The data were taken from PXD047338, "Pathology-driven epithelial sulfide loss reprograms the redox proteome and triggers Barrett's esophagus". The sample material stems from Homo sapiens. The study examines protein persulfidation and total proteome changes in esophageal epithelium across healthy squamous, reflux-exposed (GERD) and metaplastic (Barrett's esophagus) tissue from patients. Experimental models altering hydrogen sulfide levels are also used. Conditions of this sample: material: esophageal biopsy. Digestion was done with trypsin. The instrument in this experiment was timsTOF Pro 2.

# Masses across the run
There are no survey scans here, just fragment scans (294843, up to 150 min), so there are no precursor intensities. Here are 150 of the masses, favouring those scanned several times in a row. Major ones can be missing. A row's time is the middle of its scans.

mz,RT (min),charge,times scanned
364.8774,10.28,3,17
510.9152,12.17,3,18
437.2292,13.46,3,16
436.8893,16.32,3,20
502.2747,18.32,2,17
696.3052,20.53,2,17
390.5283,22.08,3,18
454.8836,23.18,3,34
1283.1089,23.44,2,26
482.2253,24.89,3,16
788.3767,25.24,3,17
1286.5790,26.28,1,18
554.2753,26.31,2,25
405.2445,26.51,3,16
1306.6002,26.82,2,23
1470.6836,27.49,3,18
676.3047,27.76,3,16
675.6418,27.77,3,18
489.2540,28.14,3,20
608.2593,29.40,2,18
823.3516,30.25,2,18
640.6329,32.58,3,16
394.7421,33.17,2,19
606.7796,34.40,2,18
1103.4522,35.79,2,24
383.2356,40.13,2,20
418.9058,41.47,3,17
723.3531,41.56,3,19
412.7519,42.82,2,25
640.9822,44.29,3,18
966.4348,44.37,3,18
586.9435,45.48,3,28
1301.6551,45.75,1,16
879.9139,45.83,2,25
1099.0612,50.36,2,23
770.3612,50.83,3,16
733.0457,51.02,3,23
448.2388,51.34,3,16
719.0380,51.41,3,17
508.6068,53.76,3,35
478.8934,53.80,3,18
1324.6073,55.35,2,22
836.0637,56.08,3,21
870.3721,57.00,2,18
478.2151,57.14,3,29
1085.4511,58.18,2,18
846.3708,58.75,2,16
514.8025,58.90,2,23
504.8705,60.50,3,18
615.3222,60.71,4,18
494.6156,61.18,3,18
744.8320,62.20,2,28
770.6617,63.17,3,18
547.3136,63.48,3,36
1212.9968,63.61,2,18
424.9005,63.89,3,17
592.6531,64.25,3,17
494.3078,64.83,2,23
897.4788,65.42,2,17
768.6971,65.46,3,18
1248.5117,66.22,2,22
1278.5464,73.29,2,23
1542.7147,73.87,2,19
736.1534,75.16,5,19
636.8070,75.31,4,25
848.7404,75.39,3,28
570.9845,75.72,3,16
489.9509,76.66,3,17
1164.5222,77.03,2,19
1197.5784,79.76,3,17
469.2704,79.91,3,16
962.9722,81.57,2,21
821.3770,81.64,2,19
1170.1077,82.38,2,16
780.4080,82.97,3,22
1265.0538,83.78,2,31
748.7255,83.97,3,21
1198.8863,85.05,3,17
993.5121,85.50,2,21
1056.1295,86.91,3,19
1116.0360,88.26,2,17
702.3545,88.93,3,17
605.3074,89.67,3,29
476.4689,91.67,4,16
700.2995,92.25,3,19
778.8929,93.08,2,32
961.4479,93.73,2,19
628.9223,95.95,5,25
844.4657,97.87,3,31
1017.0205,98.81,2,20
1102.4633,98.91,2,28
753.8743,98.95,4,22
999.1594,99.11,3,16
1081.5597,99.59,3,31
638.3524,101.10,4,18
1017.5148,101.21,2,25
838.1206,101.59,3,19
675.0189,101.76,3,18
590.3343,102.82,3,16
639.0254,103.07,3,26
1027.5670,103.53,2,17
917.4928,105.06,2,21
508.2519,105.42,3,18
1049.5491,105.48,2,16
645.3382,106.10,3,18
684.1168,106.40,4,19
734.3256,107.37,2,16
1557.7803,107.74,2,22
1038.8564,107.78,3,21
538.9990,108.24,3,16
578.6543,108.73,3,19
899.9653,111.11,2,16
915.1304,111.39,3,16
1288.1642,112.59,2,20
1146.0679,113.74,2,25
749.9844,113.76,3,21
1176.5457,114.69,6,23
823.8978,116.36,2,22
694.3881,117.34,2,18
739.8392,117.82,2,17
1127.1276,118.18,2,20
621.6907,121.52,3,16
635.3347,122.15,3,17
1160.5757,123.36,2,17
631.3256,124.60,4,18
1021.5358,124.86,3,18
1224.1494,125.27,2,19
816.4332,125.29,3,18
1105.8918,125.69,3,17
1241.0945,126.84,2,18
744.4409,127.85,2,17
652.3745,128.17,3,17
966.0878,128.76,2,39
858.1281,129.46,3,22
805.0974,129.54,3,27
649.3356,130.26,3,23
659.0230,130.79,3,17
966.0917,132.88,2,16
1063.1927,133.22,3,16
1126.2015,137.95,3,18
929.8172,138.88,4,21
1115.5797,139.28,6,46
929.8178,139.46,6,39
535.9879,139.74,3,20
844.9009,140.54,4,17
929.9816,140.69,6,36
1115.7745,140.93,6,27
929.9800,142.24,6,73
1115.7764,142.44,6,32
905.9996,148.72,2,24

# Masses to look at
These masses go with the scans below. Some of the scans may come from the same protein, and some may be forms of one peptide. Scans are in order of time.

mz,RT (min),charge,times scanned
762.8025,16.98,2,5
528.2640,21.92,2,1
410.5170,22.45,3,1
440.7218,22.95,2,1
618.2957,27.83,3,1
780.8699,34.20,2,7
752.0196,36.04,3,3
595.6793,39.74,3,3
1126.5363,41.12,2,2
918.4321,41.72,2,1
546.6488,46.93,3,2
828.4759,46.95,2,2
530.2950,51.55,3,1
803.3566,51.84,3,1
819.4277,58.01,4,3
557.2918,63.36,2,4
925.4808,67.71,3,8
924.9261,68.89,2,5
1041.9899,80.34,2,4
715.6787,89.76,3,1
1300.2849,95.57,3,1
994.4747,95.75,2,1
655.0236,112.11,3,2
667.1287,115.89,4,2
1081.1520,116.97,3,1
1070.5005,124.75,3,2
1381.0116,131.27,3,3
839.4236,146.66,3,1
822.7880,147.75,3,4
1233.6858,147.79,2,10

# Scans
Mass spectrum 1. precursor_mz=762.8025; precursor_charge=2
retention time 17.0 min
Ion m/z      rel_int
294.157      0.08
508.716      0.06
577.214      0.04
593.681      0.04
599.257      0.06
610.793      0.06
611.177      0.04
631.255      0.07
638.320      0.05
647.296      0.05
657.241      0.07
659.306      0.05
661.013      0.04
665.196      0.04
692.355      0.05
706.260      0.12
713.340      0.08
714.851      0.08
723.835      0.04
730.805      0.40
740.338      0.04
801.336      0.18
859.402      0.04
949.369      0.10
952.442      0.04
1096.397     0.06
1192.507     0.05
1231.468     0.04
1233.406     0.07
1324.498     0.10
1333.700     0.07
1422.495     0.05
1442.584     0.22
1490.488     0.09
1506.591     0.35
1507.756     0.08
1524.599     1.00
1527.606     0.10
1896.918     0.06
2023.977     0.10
Sequences that fit:
- LSNDMM[+31.9898]GSYAEM[+15.9949]K - 20%
- LSNDM[+31.9898]MGSYAEM[+15.9949]K - 20%
- another sequence or form - 60%
Localization is not certain.
Peaks accounted for, assuming the first: y12++ = 706.260, prec-CH4SO++ = 730.805, y7 = 801.336, b11 = 1231.468, y11 = 1324.498, prec = 1524.599

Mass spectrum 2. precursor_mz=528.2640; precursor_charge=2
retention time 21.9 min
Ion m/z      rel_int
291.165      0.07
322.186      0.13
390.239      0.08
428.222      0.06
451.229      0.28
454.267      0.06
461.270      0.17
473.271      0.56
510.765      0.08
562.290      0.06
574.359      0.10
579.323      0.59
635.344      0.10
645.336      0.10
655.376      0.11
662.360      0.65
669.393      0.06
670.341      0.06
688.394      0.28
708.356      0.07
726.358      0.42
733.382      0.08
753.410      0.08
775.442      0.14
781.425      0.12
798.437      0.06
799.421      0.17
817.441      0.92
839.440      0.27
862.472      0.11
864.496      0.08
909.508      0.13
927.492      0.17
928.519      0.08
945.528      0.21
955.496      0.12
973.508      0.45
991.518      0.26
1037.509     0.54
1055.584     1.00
Sequences that fit:
- ESIM[+15.9949]KEFR - 99%
Peaks accounted for: y2 = 322.186, y3 = 451.229, y4 = 579.323, y5-CH4SO = 662.360, b6-CH4SO = 670.341, y5 = 726.358, y6-CH4SO = 775.442, y6 = 839.440, y7-CH4SO = 862.472

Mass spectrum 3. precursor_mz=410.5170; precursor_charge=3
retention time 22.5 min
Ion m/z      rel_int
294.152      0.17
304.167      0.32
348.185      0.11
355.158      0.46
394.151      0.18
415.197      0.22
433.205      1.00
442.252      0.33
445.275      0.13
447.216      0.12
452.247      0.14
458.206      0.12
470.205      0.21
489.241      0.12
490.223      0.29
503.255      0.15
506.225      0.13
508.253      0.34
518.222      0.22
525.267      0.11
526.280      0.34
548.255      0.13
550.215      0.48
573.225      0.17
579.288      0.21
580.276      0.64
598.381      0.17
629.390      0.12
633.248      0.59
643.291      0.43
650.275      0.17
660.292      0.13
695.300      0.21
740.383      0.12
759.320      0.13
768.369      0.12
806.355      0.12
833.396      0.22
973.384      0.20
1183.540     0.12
Sequences that fit:
- QKDYDFEER - 99%
Peaks accounted for: y2 = 304.167, b3-NH3 = 355.158, y3-H2O = 415.197, y3 = 433.205, b4-NH3 = 518.222, y4 = 580.276, b5-NH3 = 633.248, b5 = 650.275, y5 = 695.300, y7 = 973.384

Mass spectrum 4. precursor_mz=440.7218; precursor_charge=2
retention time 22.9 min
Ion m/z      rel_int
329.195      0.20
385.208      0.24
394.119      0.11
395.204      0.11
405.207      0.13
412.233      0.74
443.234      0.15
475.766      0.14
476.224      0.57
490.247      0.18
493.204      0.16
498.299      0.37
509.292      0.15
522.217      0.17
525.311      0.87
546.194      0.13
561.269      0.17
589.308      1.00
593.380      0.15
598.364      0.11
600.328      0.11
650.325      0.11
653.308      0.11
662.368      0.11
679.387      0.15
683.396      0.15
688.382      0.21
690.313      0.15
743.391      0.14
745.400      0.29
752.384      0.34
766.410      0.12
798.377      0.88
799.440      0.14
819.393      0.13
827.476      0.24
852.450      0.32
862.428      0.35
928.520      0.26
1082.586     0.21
Sequences that fit:
- QYLM[+15.9949]GPR - 98%
Peaks accounted for: y3 = 329.195, b3 = 405.207, y4 = 476.224, y5-CH4SO = 525.311, y5 = 589.308, y6 = 752.384

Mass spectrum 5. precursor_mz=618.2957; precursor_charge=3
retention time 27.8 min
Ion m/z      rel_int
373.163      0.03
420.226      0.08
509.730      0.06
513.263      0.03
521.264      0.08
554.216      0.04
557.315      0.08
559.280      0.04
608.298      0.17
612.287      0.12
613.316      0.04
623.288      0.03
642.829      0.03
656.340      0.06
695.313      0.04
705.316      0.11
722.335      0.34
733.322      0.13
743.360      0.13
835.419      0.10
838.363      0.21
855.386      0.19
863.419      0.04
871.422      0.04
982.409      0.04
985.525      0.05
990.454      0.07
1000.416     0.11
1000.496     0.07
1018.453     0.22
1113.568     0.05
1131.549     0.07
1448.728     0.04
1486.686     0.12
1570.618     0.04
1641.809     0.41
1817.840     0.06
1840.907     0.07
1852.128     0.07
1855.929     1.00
Sequences that fit:
- QSLTHGSSGYINSTGSTR - 90%
Peaks accounted for: y4 = 420.226, b10++ = 509.730, y5 = 521.264, y6 = 608.298, prec-H2O+++ = 612.287, b12++ = 623.288, y7-NH3 = 705.316, y7 = 722.335, y8 = 835.419, b9-NH3 = 838.363, b9 = 855.386, a10 = 990.454, b10 = 1018.453, b11 = 1131.549

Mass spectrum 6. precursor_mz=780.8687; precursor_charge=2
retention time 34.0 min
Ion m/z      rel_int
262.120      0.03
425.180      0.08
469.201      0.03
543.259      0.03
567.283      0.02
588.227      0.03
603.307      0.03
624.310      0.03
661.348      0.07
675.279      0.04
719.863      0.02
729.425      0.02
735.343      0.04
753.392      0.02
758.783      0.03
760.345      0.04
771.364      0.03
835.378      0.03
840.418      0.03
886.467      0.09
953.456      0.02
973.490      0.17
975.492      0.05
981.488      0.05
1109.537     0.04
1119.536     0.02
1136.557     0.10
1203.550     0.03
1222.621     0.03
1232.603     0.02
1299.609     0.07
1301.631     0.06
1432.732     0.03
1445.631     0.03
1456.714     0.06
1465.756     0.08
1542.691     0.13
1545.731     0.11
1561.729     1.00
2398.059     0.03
Sequences that fit:
- NFYYSPQSSPDKK - 90%
Peaks accounted for: b2 = 262.120, b3 = 425.180, y6 = 661.348, b5 = 675.279, y8 = 886.467, y9 = 973.490, y10-NH3 = 1119.536, y10 = 1136.557, y11 = 1299.609

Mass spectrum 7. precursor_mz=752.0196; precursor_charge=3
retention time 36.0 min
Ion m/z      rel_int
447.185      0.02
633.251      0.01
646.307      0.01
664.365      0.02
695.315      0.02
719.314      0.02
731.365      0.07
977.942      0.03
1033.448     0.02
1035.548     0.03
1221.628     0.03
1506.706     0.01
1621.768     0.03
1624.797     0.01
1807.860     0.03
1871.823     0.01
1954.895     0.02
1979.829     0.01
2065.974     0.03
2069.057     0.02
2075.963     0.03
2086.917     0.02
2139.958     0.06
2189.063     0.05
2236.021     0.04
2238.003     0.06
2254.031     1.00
Sequences that fit:
- LGEM[+15.9949]WNNTAADDKQPYEKK - 90%
Peaks accounted for: b4 = 447.185, y5 = 664.365, y17+++ = 695.315, y16++ = 977.942, b9 = 1033.448, y8 = 1035.548, y10 = 1221.628, y14 = 1621.768, y15 = 1807.860, y16 = 1954.895, b17 = 1979.829, prec = 2254.031

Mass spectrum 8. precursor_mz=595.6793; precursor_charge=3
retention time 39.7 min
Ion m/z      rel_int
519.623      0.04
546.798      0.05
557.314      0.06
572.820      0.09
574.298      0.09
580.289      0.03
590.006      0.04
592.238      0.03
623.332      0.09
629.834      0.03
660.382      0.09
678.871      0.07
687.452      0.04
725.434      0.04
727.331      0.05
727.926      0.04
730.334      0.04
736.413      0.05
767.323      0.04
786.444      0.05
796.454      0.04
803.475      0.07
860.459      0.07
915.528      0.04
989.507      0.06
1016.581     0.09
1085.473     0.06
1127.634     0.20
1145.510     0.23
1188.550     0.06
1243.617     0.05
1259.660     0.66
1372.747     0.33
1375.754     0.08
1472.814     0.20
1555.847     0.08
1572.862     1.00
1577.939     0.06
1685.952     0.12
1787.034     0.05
Sequences that fit:
- VLTVIN[+0.9840]QTQKENLRK - 95%
Peaks accounted for: y9++ = 572.820, prec-NH3+++ = 590.006, y12++ = 736.413, y7 = 915.528, y8 = 1016.581, y10 = 1259.660, y11 = 1372.747, y13-NH3 = 1555.847, y13 = 1572.862, y14 = 1685.952

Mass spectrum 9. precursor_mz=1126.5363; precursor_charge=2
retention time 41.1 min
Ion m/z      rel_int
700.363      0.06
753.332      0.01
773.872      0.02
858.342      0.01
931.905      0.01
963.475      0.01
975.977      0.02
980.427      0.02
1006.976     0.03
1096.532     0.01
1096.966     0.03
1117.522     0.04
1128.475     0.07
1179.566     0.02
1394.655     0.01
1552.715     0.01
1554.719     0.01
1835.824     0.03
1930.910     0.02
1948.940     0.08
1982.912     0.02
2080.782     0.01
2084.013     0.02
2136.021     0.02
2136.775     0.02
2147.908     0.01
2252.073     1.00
Sequences that fit:
- APAPSKPGESQESQGTPGELPST - 90%
Peaks accounted for: y7 = 700.363, y20++ = 1006.976, prec-H2O++ = 1117.522, b12 = 1179.566, b14 = 1394.655, b16 = 1552.715, b19 = 1835.824, b20-H2O = 1930.910, b20 = 1948.940, y21 = 2084.013, prec = 2252.073

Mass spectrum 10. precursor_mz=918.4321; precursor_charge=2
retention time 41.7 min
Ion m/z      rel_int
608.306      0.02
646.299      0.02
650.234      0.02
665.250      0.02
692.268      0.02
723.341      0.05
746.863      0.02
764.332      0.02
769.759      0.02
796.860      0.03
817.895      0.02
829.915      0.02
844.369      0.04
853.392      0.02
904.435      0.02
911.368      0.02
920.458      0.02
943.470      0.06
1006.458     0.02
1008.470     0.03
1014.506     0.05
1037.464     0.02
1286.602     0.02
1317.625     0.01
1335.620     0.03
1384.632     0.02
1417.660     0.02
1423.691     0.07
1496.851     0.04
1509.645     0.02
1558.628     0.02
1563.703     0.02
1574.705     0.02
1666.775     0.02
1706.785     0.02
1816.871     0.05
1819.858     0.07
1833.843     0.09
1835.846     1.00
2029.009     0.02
Sequences that fit:
- [-17.0265]-QSLTHGSSGYINSTGSTR - 60%
- another sequence or form - 40%
Peaks accounted for: y6 = 608.306, b8-NH3 = 764.332, y13 = 1286.602, y17-H2O = 1706.785, prec = 1835.846

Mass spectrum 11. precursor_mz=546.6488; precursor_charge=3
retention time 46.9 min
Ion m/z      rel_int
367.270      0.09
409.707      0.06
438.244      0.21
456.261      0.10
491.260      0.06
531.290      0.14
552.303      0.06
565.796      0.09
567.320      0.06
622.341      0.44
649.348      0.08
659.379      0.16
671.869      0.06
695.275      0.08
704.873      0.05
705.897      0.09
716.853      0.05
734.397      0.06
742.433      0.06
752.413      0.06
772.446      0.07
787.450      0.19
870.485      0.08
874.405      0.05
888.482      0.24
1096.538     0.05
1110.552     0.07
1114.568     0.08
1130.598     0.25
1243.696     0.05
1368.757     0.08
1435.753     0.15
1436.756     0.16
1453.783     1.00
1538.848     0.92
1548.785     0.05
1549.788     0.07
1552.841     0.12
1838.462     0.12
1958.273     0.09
Sequences that fit:
- VLT[-18.0106]VINQTQKENLR - 85%
- another sequence or form - 15%
Peaks accounted for: y4 = 531.290, y9++ = 565.796, y10++ = 622.341, y5 = 659.379, y11++ = 671.869, y12-NH3++ = 704.873, y6 = 787.450, y7-H2O = 870.485, y7 = 888.482, y9 = 1130.598, y10 = 1243.696, y13 = 1538.848

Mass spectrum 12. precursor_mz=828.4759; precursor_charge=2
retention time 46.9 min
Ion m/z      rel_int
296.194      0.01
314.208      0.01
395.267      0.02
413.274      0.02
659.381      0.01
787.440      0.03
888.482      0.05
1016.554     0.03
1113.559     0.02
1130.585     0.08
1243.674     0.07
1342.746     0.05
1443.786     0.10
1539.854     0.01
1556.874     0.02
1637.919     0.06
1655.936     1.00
Relative to scan 11, the neutral mass is about 18.01 Da heavier. Shared peaks include scan 11's y5, y6, y7, y9 and y10. Shifted by that mass: scan 11's y13 to 1556.874.
Sequences that fit:
- VLTVINQTQKENLR - 99%
Peaks accounted for: b3-H2O = 296.194, b3 = 314.208, b4-H2O = 395.267, b4 = 413.274, y5 = 659.381, y6 = 787.440, y7 = 888.482, y8 = 1016.554, y9-NH3 = 1113.559, y9 = 1130.585, y10 = 1243.674, y11 = 1342.746, y12 = 1443.786, y13-NH3 = 1539.854, y13 = 1556.874, prec = 1655.936

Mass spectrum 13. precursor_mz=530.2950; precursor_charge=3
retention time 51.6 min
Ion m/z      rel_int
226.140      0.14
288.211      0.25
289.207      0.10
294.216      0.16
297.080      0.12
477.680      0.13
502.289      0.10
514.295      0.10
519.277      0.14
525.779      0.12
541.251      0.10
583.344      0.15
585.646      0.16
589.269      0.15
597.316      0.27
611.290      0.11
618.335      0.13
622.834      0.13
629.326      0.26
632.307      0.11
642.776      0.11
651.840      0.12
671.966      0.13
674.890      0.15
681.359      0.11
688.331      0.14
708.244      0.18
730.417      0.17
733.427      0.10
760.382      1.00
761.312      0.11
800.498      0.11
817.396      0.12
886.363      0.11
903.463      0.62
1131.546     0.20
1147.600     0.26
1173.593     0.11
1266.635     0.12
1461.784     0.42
Sequences that fit:
- KGVAINFVKNDDIR - 60%
- another sequence or form - 40%
Peaks accounted for: y5 = 632.307, b7 = 730.417, y6 = 760.382

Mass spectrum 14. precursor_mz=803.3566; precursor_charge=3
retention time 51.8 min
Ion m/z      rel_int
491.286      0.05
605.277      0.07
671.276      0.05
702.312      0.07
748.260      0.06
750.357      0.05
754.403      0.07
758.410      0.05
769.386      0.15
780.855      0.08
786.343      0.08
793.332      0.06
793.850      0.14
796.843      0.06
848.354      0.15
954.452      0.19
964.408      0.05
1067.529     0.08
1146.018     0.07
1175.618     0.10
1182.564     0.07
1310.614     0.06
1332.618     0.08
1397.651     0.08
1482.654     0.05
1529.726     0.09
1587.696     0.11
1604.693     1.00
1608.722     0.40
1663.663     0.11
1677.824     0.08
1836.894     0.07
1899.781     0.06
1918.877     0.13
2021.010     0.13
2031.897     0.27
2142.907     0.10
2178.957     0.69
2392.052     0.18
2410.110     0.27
Sequences that fit:
- TQFNNNEYSQDLDAYNTKDK - 99%
Peaks accounted for: y4 = 491.286, b5 = 605.277, y13++ = 780.855, b7 = 848.354, y8 = 954.452, y9 = 1067.529, y10 = 1182.564, y11 = 1310.614, y12 = 1397.651, b16-H2O = 1899.781, y17 = 2031.897, y18 = 2178.957

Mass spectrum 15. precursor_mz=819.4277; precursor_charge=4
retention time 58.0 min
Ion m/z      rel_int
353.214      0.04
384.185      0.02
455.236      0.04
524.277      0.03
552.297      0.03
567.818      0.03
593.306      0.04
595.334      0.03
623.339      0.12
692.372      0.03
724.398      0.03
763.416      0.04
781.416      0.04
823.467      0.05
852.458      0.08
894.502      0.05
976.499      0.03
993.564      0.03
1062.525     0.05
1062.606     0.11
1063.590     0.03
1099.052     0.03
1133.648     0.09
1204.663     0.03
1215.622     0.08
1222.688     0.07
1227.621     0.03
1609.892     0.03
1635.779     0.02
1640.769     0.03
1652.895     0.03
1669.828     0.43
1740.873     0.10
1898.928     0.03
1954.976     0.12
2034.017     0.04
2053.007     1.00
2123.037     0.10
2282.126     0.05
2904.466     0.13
Sequences that fit:
- LASVPAGGAVAVSAAPGSAAPAAGSAPAAAEEKKDEK - 90%
Peaks accounted for: b4-H2O = 353.214, int PGSAA = 384.185, y9++ = 524.277, b9 = 724.398, b10 = 823.467, b11 = 894.502, y8 = 976.499, b12 = 993.564, y23++ = 1062.525, b13-H2O = 1062.606, b14-H2O = 1133.648, b15-H2O = 1204.663, y11 = 1215.622, b15 = 1222.688, y17 = 1669.828, y18 = 1740.873, y20 = 1898.928, y22 = 2053.007, y25 = 2282.126, y33 = 2904.466

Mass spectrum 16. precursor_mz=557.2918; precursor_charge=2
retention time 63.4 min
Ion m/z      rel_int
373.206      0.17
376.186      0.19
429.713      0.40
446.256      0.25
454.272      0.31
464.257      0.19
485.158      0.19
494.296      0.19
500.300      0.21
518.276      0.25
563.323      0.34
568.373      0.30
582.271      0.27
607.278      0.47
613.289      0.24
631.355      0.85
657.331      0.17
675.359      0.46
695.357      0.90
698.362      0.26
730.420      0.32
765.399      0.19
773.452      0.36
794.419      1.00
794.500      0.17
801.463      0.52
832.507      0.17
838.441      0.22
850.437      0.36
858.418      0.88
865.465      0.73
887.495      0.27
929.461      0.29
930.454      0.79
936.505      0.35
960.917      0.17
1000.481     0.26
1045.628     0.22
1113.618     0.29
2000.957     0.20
Sequences that fit:
- LAAYLMLM[+31.9898]R - 50%
- LAAYLM[+31.9898]LMR - 40%
Localization is not certain.
Peaks accounted for, assuming the first: y6++ = 429.713, y4 = 582.271, y5 = 695.357, y6 = 858.418, y7 = 929.461, y8 = 1000.481

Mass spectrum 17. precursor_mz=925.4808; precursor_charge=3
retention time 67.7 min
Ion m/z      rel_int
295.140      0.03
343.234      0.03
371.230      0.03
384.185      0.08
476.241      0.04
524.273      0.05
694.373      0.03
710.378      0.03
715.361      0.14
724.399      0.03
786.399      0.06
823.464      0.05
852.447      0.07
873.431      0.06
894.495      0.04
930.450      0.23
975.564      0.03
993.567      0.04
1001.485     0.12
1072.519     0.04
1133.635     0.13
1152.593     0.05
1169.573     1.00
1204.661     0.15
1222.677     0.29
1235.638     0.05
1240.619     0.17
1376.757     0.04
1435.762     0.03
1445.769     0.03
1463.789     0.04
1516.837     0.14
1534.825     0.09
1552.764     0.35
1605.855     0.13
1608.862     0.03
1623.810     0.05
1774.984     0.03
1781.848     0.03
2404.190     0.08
Against scan 15, the neutral mass is about 500.26 Da lighter. The peaks in common include that scan's b9, b10, b11, b12 and b15. Shifted by that mass: scan 15's y8 to 476.241 (y4 here), y11 to 715.361 (y7 here), y17 to 1169.573 (y13 here), y18 to 1240.619 (y14 here), y22 to 1552.764 (y18 here).
Sequences that fit:
- LASVPAGGAVAVSAAPGSAAPAAGSAPAAAEEK - 99%
Peaks accounted for: a4 = 343.234, b4 = 371.230, int PGSAA = 384.185, y4 = 476.241, y7 = 715.361, b9 = 724.399, y8 = 786.399, b10 = 823.464, y9 = 873.431, b11 = 894.495, y10 = 930.450, b12-H2O = 975.564, b12 = 993.567, y11 = 1001.485, y12 = 1072.519, b14-H2O = 1133.635, y13 = 1169.573, b15-H2O = 1204.661, b15 = 1222.677, y14 = 1240.619, b17 = 1376.757, b18-H2O = 1445.769, b18 = 1463.789, b19-H2O = 1516.837, b19 = 1534.825, y18 = 1552.764, b20 = 1605.855, y19 = 1623.810, y21 = 1781.848, y29 = 2404.190

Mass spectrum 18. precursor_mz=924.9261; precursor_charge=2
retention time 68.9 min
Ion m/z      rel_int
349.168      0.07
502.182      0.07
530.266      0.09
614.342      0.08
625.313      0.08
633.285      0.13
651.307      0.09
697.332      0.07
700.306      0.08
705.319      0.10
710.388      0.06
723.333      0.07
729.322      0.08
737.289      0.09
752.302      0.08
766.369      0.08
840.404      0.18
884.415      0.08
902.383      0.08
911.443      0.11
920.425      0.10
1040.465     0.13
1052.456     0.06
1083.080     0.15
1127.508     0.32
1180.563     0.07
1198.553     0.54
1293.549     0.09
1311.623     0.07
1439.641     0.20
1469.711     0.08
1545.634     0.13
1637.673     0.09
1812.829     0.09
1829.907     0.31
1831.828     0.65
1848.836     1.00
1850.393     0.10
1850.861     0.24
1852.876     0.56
Sequences that fit:
- EYSGTIASEANTYLN[+0.9840]SK - 95%
Peaks accounted for: y3 = 349.168, y5 = 625.313, b6-H2O = 633.285, b6 = 651.307, y7 = 840.404, y8 = 911.443, y9 = 1040.465, y10 = 1127.508, y11-H2O = 1180.563, y11 = 1198.553, y12 = 1311.623, y14 = 1469.711, prec = 1848.836

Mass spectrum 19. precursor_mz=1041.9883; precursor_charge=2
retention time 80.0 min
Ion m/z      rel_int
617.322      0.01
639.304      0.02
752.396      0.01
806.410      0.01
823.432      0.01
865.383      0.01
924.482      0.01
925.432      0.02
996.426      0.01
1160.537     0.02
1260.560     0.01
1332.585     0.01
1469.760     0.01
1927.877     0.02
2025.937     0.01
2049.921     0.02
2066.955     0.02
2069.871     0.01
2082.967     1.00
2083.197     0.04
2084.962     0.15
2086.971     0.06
Sequences that fit:
- GPP[+15.9949]GVSGALATYAAENSDSFR - 35%
- another sequence or form - 65%
Peaks accounted for: b8 = 639.304, b9 = 752.396, b10 = 823.432, b11 = 924.482, y9 = 996.426, y11 = 1260.560, y20 = 2025.937, prec = 2082.967

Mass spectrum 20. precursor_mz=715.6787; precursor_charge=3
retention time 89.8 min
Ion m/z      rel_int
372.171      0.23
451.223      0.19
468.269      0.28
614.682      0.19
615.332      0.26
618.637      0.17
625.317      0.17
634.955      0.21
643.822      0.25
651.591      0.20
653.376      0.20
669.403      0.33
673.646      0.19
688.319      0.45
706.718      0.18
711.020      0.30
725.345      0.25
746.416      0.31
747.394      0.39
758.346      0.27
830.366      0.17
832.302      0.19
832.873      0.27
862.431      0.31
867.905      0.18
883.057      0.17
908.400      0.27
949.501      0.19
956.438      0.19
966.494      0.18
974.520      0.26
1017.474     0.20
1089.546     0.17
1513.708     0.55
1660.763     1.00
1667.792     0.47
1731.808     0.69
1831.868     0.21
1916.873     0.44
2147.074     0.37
Sequences that fit:
- LNWAFNM[+15.9949]YDLDGDGKITR - 90%
Peaks accounted for: y7 = 746.416, y9 = 974.520, y10 = 1089.546, y13 = 1513.708, y14 = 1660.763, y15-CH4SO = 1667.792, y15 = 1731.808

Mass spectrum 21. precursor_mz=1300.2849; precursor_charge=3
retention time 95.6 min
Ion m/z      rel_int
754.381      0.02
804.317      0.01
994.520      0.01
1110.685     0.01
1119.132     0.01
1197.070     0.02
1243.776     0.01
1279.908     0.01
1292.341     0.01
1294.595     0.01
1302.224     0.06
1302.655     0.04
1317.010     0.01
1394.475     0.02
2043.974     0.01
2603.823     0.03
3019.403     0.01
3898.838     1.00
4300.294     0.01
Sequences that fit:
- EAAAAEPPREN[+0.9840]GLDEAGPGDETTGQEVIVIQDTGFSVK - 30%
- EAAAAEPPRENGLDEAGPGDETTGQEVIVIQDTGFSVK at M+1 - 5%
- another sequence or form - 65%
Either deamidation, or the instrument picked a heavier isotope.
Peaks accounted for, assuming the first: y9 = 994.520, prec-NH3+++ = 1294.595, prec = 3898.838

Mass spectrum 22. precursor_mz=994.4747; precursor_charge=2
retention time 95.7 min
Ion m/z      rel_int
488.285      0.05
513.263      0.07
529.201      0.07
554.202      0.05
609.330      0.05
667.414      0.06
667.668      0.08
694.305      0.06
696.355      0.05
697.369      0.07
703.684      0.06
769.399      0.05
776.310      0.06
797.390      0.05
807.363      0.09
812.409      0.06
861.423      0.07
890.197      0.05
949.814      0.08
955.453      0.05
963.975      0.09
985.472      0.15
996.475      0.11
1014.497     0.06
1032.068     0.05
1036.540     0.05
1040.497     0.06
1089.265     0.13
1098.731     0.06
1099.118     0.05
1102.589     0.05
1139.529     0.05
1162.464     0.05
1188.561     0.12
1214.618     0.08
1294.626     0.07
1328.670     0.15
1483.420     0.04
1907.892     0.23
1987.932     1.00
Sequences that fit:
- NSSQGSVDLSM[+15.9949]GLSSFISR - 60%
- another sequence or form - 40%
Peaks accounted for: y5 = 609.330, y6 = 696.355, prec-H2O++ = 985.472, y9-NH3 = 996.475, y10-CH4SO = 1036.540, b12-NH3 = 1162.464, y12 = 1328.670, prec = 1987.932

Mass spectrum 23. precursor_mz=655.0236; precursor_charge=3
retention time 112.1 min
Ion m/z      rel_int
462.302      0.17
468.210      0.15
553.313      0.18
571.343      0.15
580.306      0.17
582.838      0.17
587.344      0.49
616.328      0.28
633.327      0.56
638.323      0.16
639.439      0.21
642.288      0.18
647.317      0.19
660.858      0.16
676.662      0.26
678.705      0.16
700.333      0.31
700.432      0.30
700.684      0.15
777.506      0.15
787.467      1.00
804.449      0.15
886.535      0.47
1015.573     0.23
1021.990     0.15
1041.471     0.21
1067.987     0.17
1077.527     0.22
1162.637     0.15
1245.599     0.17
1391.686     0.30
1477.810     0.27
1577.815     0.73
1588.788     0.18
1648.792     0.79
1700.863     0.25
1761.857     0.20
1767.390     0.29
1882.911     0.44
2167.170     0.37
Sequences that fit:
- TILGTM[+15.9949]PAFEVSLQALQK - 90%
Peaks accounted for: y5 = 587.344, b6 = 633.327, y6 = 700.432, y7 = 787.467, y8 = 886.535, y9 = 1015.573, b10 = 1077.527, y10 = 1162.637, b12-H2O = 1245.599

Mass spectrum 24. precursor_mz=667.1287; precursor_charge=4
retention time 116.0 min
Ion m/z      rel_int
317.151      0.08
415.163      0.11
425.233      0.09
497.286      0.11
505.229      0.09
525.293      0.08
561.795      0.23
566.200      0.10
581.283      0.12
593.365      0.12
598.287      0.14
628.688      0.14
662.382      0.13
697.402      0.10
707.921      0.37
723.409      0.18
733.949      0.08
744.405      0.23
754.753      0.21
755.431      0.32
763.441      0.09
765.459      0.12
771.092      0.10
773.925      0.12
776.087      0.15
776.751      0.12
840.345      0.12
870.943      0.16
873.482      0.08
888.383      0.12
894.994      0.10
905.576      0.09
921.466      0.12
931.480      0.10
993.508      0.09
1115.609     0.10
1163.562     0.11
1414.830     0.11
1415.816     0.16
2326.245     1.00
Sequences that fit:
- IILPPEKELAM[+15.9949]PGEDLKFNLILR - 60%
- another sequence or form - 40%
Peaks accounted for: y20+++ = 776.087, y15++ = 873.482, y12 = 1414.830, y20 = 2326.245

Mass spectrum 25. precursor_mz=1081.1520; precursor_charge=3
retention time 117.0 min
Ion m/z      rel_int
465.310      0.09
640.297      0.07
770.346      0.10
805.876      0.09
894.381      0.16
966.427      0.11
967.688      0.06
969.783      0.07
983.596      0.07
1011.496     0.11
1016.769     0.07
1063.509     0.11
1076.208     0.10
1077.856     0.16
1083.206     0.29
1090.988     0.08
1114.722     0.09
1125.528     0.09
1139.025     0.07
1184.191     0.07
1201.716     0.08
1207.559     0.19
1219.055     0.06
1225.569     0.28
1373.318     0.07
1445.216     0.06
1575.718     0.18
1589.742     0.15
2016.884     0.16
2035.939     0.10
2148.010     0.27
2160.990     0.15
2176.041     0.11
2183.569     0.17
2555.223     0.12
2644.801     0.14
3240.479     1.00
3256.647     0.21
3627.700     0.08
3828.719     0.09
Sequences that fit:
- KSDLFQDDLYPDTAGPEAALEAEEW[+31.9898]VSGR - 35%
- another sequence or form - 65%
Peaks accounted for: y7 = 894.381, b21++ = 1139.025, y10 = 1207.559, b10 = 1225.569, y14 = 1575.718, y19 = 2016.884, b20 = 2148.010

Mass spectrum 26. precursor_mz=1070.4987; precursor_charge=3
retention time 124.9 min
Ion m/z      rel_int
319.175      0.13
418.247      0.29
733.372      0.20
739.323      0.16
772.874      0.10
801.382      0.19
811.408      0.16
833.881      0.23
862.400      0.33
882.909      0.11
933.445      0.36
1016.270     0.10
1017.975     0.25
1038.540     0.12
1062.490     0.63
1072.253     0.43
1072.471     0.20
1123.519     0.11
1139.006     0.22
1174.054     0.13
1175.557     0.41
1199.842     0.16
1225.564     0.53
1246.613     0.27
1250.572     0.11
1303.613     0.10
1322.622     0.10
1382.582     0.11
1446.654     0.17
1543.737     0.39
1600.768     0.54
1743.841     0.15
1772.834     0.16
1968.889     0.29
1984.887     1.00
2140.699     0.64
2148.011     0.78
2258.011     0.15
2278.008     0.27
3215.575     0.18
Sequences that fit:
- KSDLFQDDLYPDTAGPEAALEAEEWVSGR - 99%
Peaks accounted for: y3 = 319.175, y4 = 418.247, y6 = 733.372, b15++ = 833.881, y7 = 862.400, y8 = 933.445, b19++ = 1017.975, b9 = 1062.490, y10 = 1175.557, b10 = 1225.564, y11 = 1246.613, b24++ = 1303.613, b11 = 1322.622, y14 = 1543.737, y15 = 1600.768, y17 = 1772.834, y19 = 1984.887, b20 = 2148.011

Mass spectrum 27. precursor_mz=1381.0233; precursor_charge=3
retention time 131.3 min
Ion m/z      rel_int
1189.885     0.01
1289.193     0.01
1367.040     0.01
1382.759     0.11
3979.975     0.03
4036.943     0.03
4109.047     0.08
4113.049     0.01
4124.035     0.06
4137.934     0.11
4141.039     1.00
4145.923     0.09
Sequences that fit: unassigned

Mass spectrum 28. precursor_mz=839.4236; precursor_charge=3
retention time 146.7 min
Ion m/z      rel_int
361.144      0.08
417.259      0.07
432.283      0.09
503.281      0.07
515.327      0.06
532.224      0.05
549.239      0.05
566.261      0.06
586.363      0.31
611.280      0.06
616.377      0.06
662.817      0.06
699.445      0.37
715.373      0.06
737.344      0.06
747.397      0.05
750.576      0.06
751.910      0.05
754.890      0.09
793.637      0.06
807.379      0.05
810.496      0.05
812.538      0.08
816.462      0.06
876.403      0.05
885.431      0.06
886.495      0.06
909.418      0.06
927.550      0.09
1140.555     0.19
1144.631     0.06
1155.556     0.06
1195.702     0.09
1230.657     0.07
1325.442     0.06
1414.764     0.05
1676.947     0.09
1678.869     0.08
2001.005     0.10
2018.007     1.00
Sequences that fit:
- TSGYGVSLFSSSISSEDILAVLQR - 90%
Peaks accounted for: y4 = 515.327, y5 = 586.363, y6 = 699.445, y7 = 812.538, y8 = 927.550, y11 = 1230.657

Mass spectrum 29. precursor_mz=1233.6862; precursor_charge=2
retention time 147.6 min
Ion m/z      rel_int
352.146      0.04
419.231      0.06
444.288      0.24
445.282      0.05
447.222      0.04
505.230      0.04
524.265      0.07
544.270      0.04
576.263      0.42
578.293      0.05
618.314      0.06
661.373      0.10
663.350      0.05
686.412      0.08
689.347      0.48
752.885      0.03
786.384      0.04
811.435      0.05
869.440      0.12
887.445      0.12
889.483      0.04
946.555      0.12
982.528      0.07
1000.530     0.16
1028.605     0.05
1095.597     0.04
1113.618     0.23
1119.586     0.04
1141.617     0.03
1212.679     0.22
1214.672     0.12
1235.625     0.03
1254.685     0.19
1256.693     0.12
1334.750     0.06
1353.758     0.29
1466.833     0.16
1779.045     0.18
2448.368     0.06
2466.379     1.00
Sequences that fit:
- IADFELPTIIVPEQTIEIPSIK - 99%
Peaks accounted for: b4 = 447.222, int DFEL = 505.230, b5 = 576.263, y6 = 686.412, b6 = 689.347, b8-H2O = 869.440, b8 = 887.445, b9-H2O = 982.528, b9 = 1000.530, y9 = 1028.605, b10-H2O = 1095.597, b10 = 1113.618, y20++ = 1141.617, b11 = 1212.679, y11 = 1254.685, y12 = 1353.758, y13 = 1466.833

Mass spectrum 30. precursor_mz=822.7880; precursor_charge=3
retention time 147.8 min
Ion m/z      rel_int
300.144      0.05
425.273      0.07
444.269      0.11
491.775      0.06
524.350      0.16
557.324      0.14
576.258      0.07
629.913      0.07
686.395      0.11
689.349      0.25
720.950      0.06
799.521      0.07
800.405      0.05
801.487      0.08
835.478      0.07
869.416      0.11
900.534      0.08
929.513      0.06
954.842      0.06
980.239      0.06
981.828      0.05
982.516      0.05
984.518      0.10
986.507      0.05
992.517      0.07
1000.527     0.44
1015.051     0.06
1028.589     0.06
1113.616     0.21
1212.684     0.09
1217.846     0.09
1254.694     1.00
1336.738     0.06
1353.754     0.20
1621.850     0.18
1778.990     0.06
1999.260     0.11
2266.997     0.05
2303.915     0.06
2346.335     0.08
The same neutral mass as scan 29, at another charge and at about the same time. Recurring here: that scan's b5, b6, b9, b10, b11, y9, y11 and y12.
Sequences that fit:
- IADFELPTIIVPEQTIEIPSIK - 90%
Peaks accounted for: int LPTI = 425.273, b5 = 576.258, y6 = 686.395, b6 = 689.349, y8 = 900.534, b9-H2O = 982.516, b9 = 1000.527, y9 = 1028.589, b10 = 1113.616, b11 = 1212.684, y11 = 1254.694, y12-NH3 = 1336.738, y12 = 1353.754

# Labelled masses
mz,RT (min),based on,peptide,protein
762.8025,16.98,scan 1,LSNDMM[+31.9898]GSYAEM[+15.9949]K (only a guess),"APOB, if the peptide is right"
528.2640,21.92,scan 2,ESIM[+15.9949]KEFR,EIF4A3
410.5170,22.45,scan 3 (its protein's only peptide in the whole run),QKDYDFEER,ZMAT2 (rests on one peptide)
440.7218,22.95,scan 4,QYLM[+15.9949]GPR,COL17A1
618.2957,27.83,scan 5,QSLTHGSSGYINSTGSTR,COL17A1
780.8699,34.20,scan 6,NFYYSPQSSPDKK,APOB
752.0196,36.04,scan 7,LGEM[+15.9949]WNNTAADDKQPYEKK,HMGB1
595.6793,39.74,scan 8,VLTVIN[+0.9840]QTQKENLRK,RPL35
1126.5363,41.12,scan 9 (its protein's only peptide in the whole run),APAPSKPGESQESQGTPGELPST,GPR157 (rests on one peptide)
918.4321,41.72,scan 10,[-17.0265]-QSLTHGSSGYINSTGSTR (uncertain),"COL17A1, if the peptide is right"
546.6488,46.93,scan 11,VLT[-18.0106]VINQTQKENLR,RPL35
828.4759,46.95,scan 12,VLTVINQTQKENLR,RPL35
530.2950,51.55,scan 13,KGVAINFVKNDDIR (uncertain),"EIF4A3, if the peptide is right"
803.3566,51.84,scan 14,TQFNNNEYSQDLDAYNTKDK,APOB
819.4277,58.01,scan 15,LASVPAGGAVAVSAAPGSAAPAAGSAPAAAEEKKDEK,RPLP2
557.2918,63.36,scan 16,LAAYLMLM[+31.9898]R (site uncertain),APOB
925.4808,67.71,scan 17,LASVPAGGAVAVSAAPGSAAPAAGSAPAAAEEK,RPLP2
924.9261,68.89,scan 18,EYSGTIASEANTYLN[+0.9840]SK,APOB
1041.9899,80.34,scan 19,GPP[+15.9949]GVSGALATYAAENSDSFR (only a guess),"COL17A1, if the peptide is right"
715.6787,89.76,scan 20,LNWAFNM[+15.9949]YDLDGDGKITR,VSNL1
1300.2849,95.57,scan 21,EAAAAEPPREN[+0.9840]GLDEAGPGDETTGQEVIVIQDTGFSVK (only a guess),"CLUH, if the peptide is right"
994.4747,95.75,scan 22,NSSQGSVDLSM[+15.9949]GLSSFISR (uncertain),"FOXK1, if the peptide is right"
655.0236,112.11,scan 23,TILGTM[+15.9949]PAFEVSLQALQK,APOB
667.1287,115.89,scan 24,IILPPEKELAM[+15.9949]PGEDLKFNLILR (uncertain),"TUFM, if the peptide is right"
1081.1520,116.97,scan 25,KSDLFQDDLYPDTAGPEAALEAEEW[+31.9898]VSGR (only a guess),"CORO1B, if the peptide is right"
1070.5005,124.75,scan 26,KSDLFQDDLYPDTAGPEAALEAEEWVSGR,CORO1B
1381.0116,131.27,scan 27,no label,-
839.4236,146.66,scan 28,TSGYGVSLFSSSISSEDILAVLQR,COL17A1
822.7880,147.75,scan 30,IADFELPTIIVPEQTIEIPSIK,APOB
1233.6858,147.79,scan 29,IADFELPTIIVPEQTIEIPSIK,APOB

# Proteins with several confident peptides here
- Scans 4, 5 and 28: 3 peptides of Collagen alpha-1(XVII) chain (COL17A1, Q9UMD9). These scans cover residues 55-72, 1070-1093 and 1102-1108 of its 1497 residues. Scans 10 and 19 may belong here too.
- Scans 6, 14, 16, 18, 23, 29 and 30: 6 peptides of Apolipoprotein B-100 (APOB, P04114). These scans cover residues 559-567, 1985-2004, 2592-2609, 3508-3524, 3847-3868 and 4023-4035 of its 4563 residues. Scan 1 may belong here too.
- Scans 8, 11 and 12: 2 peptides of Large ribosomal subunit protein uL29 (RPL35, P42766). These scans cover residues 57-71 of its 123 residues.
- Scans 15 and 17: 2 peptides of Large ribosomal subunit protein P2 (RPLP2, P05387). These scans cover residues 62-98 of its 115 residues.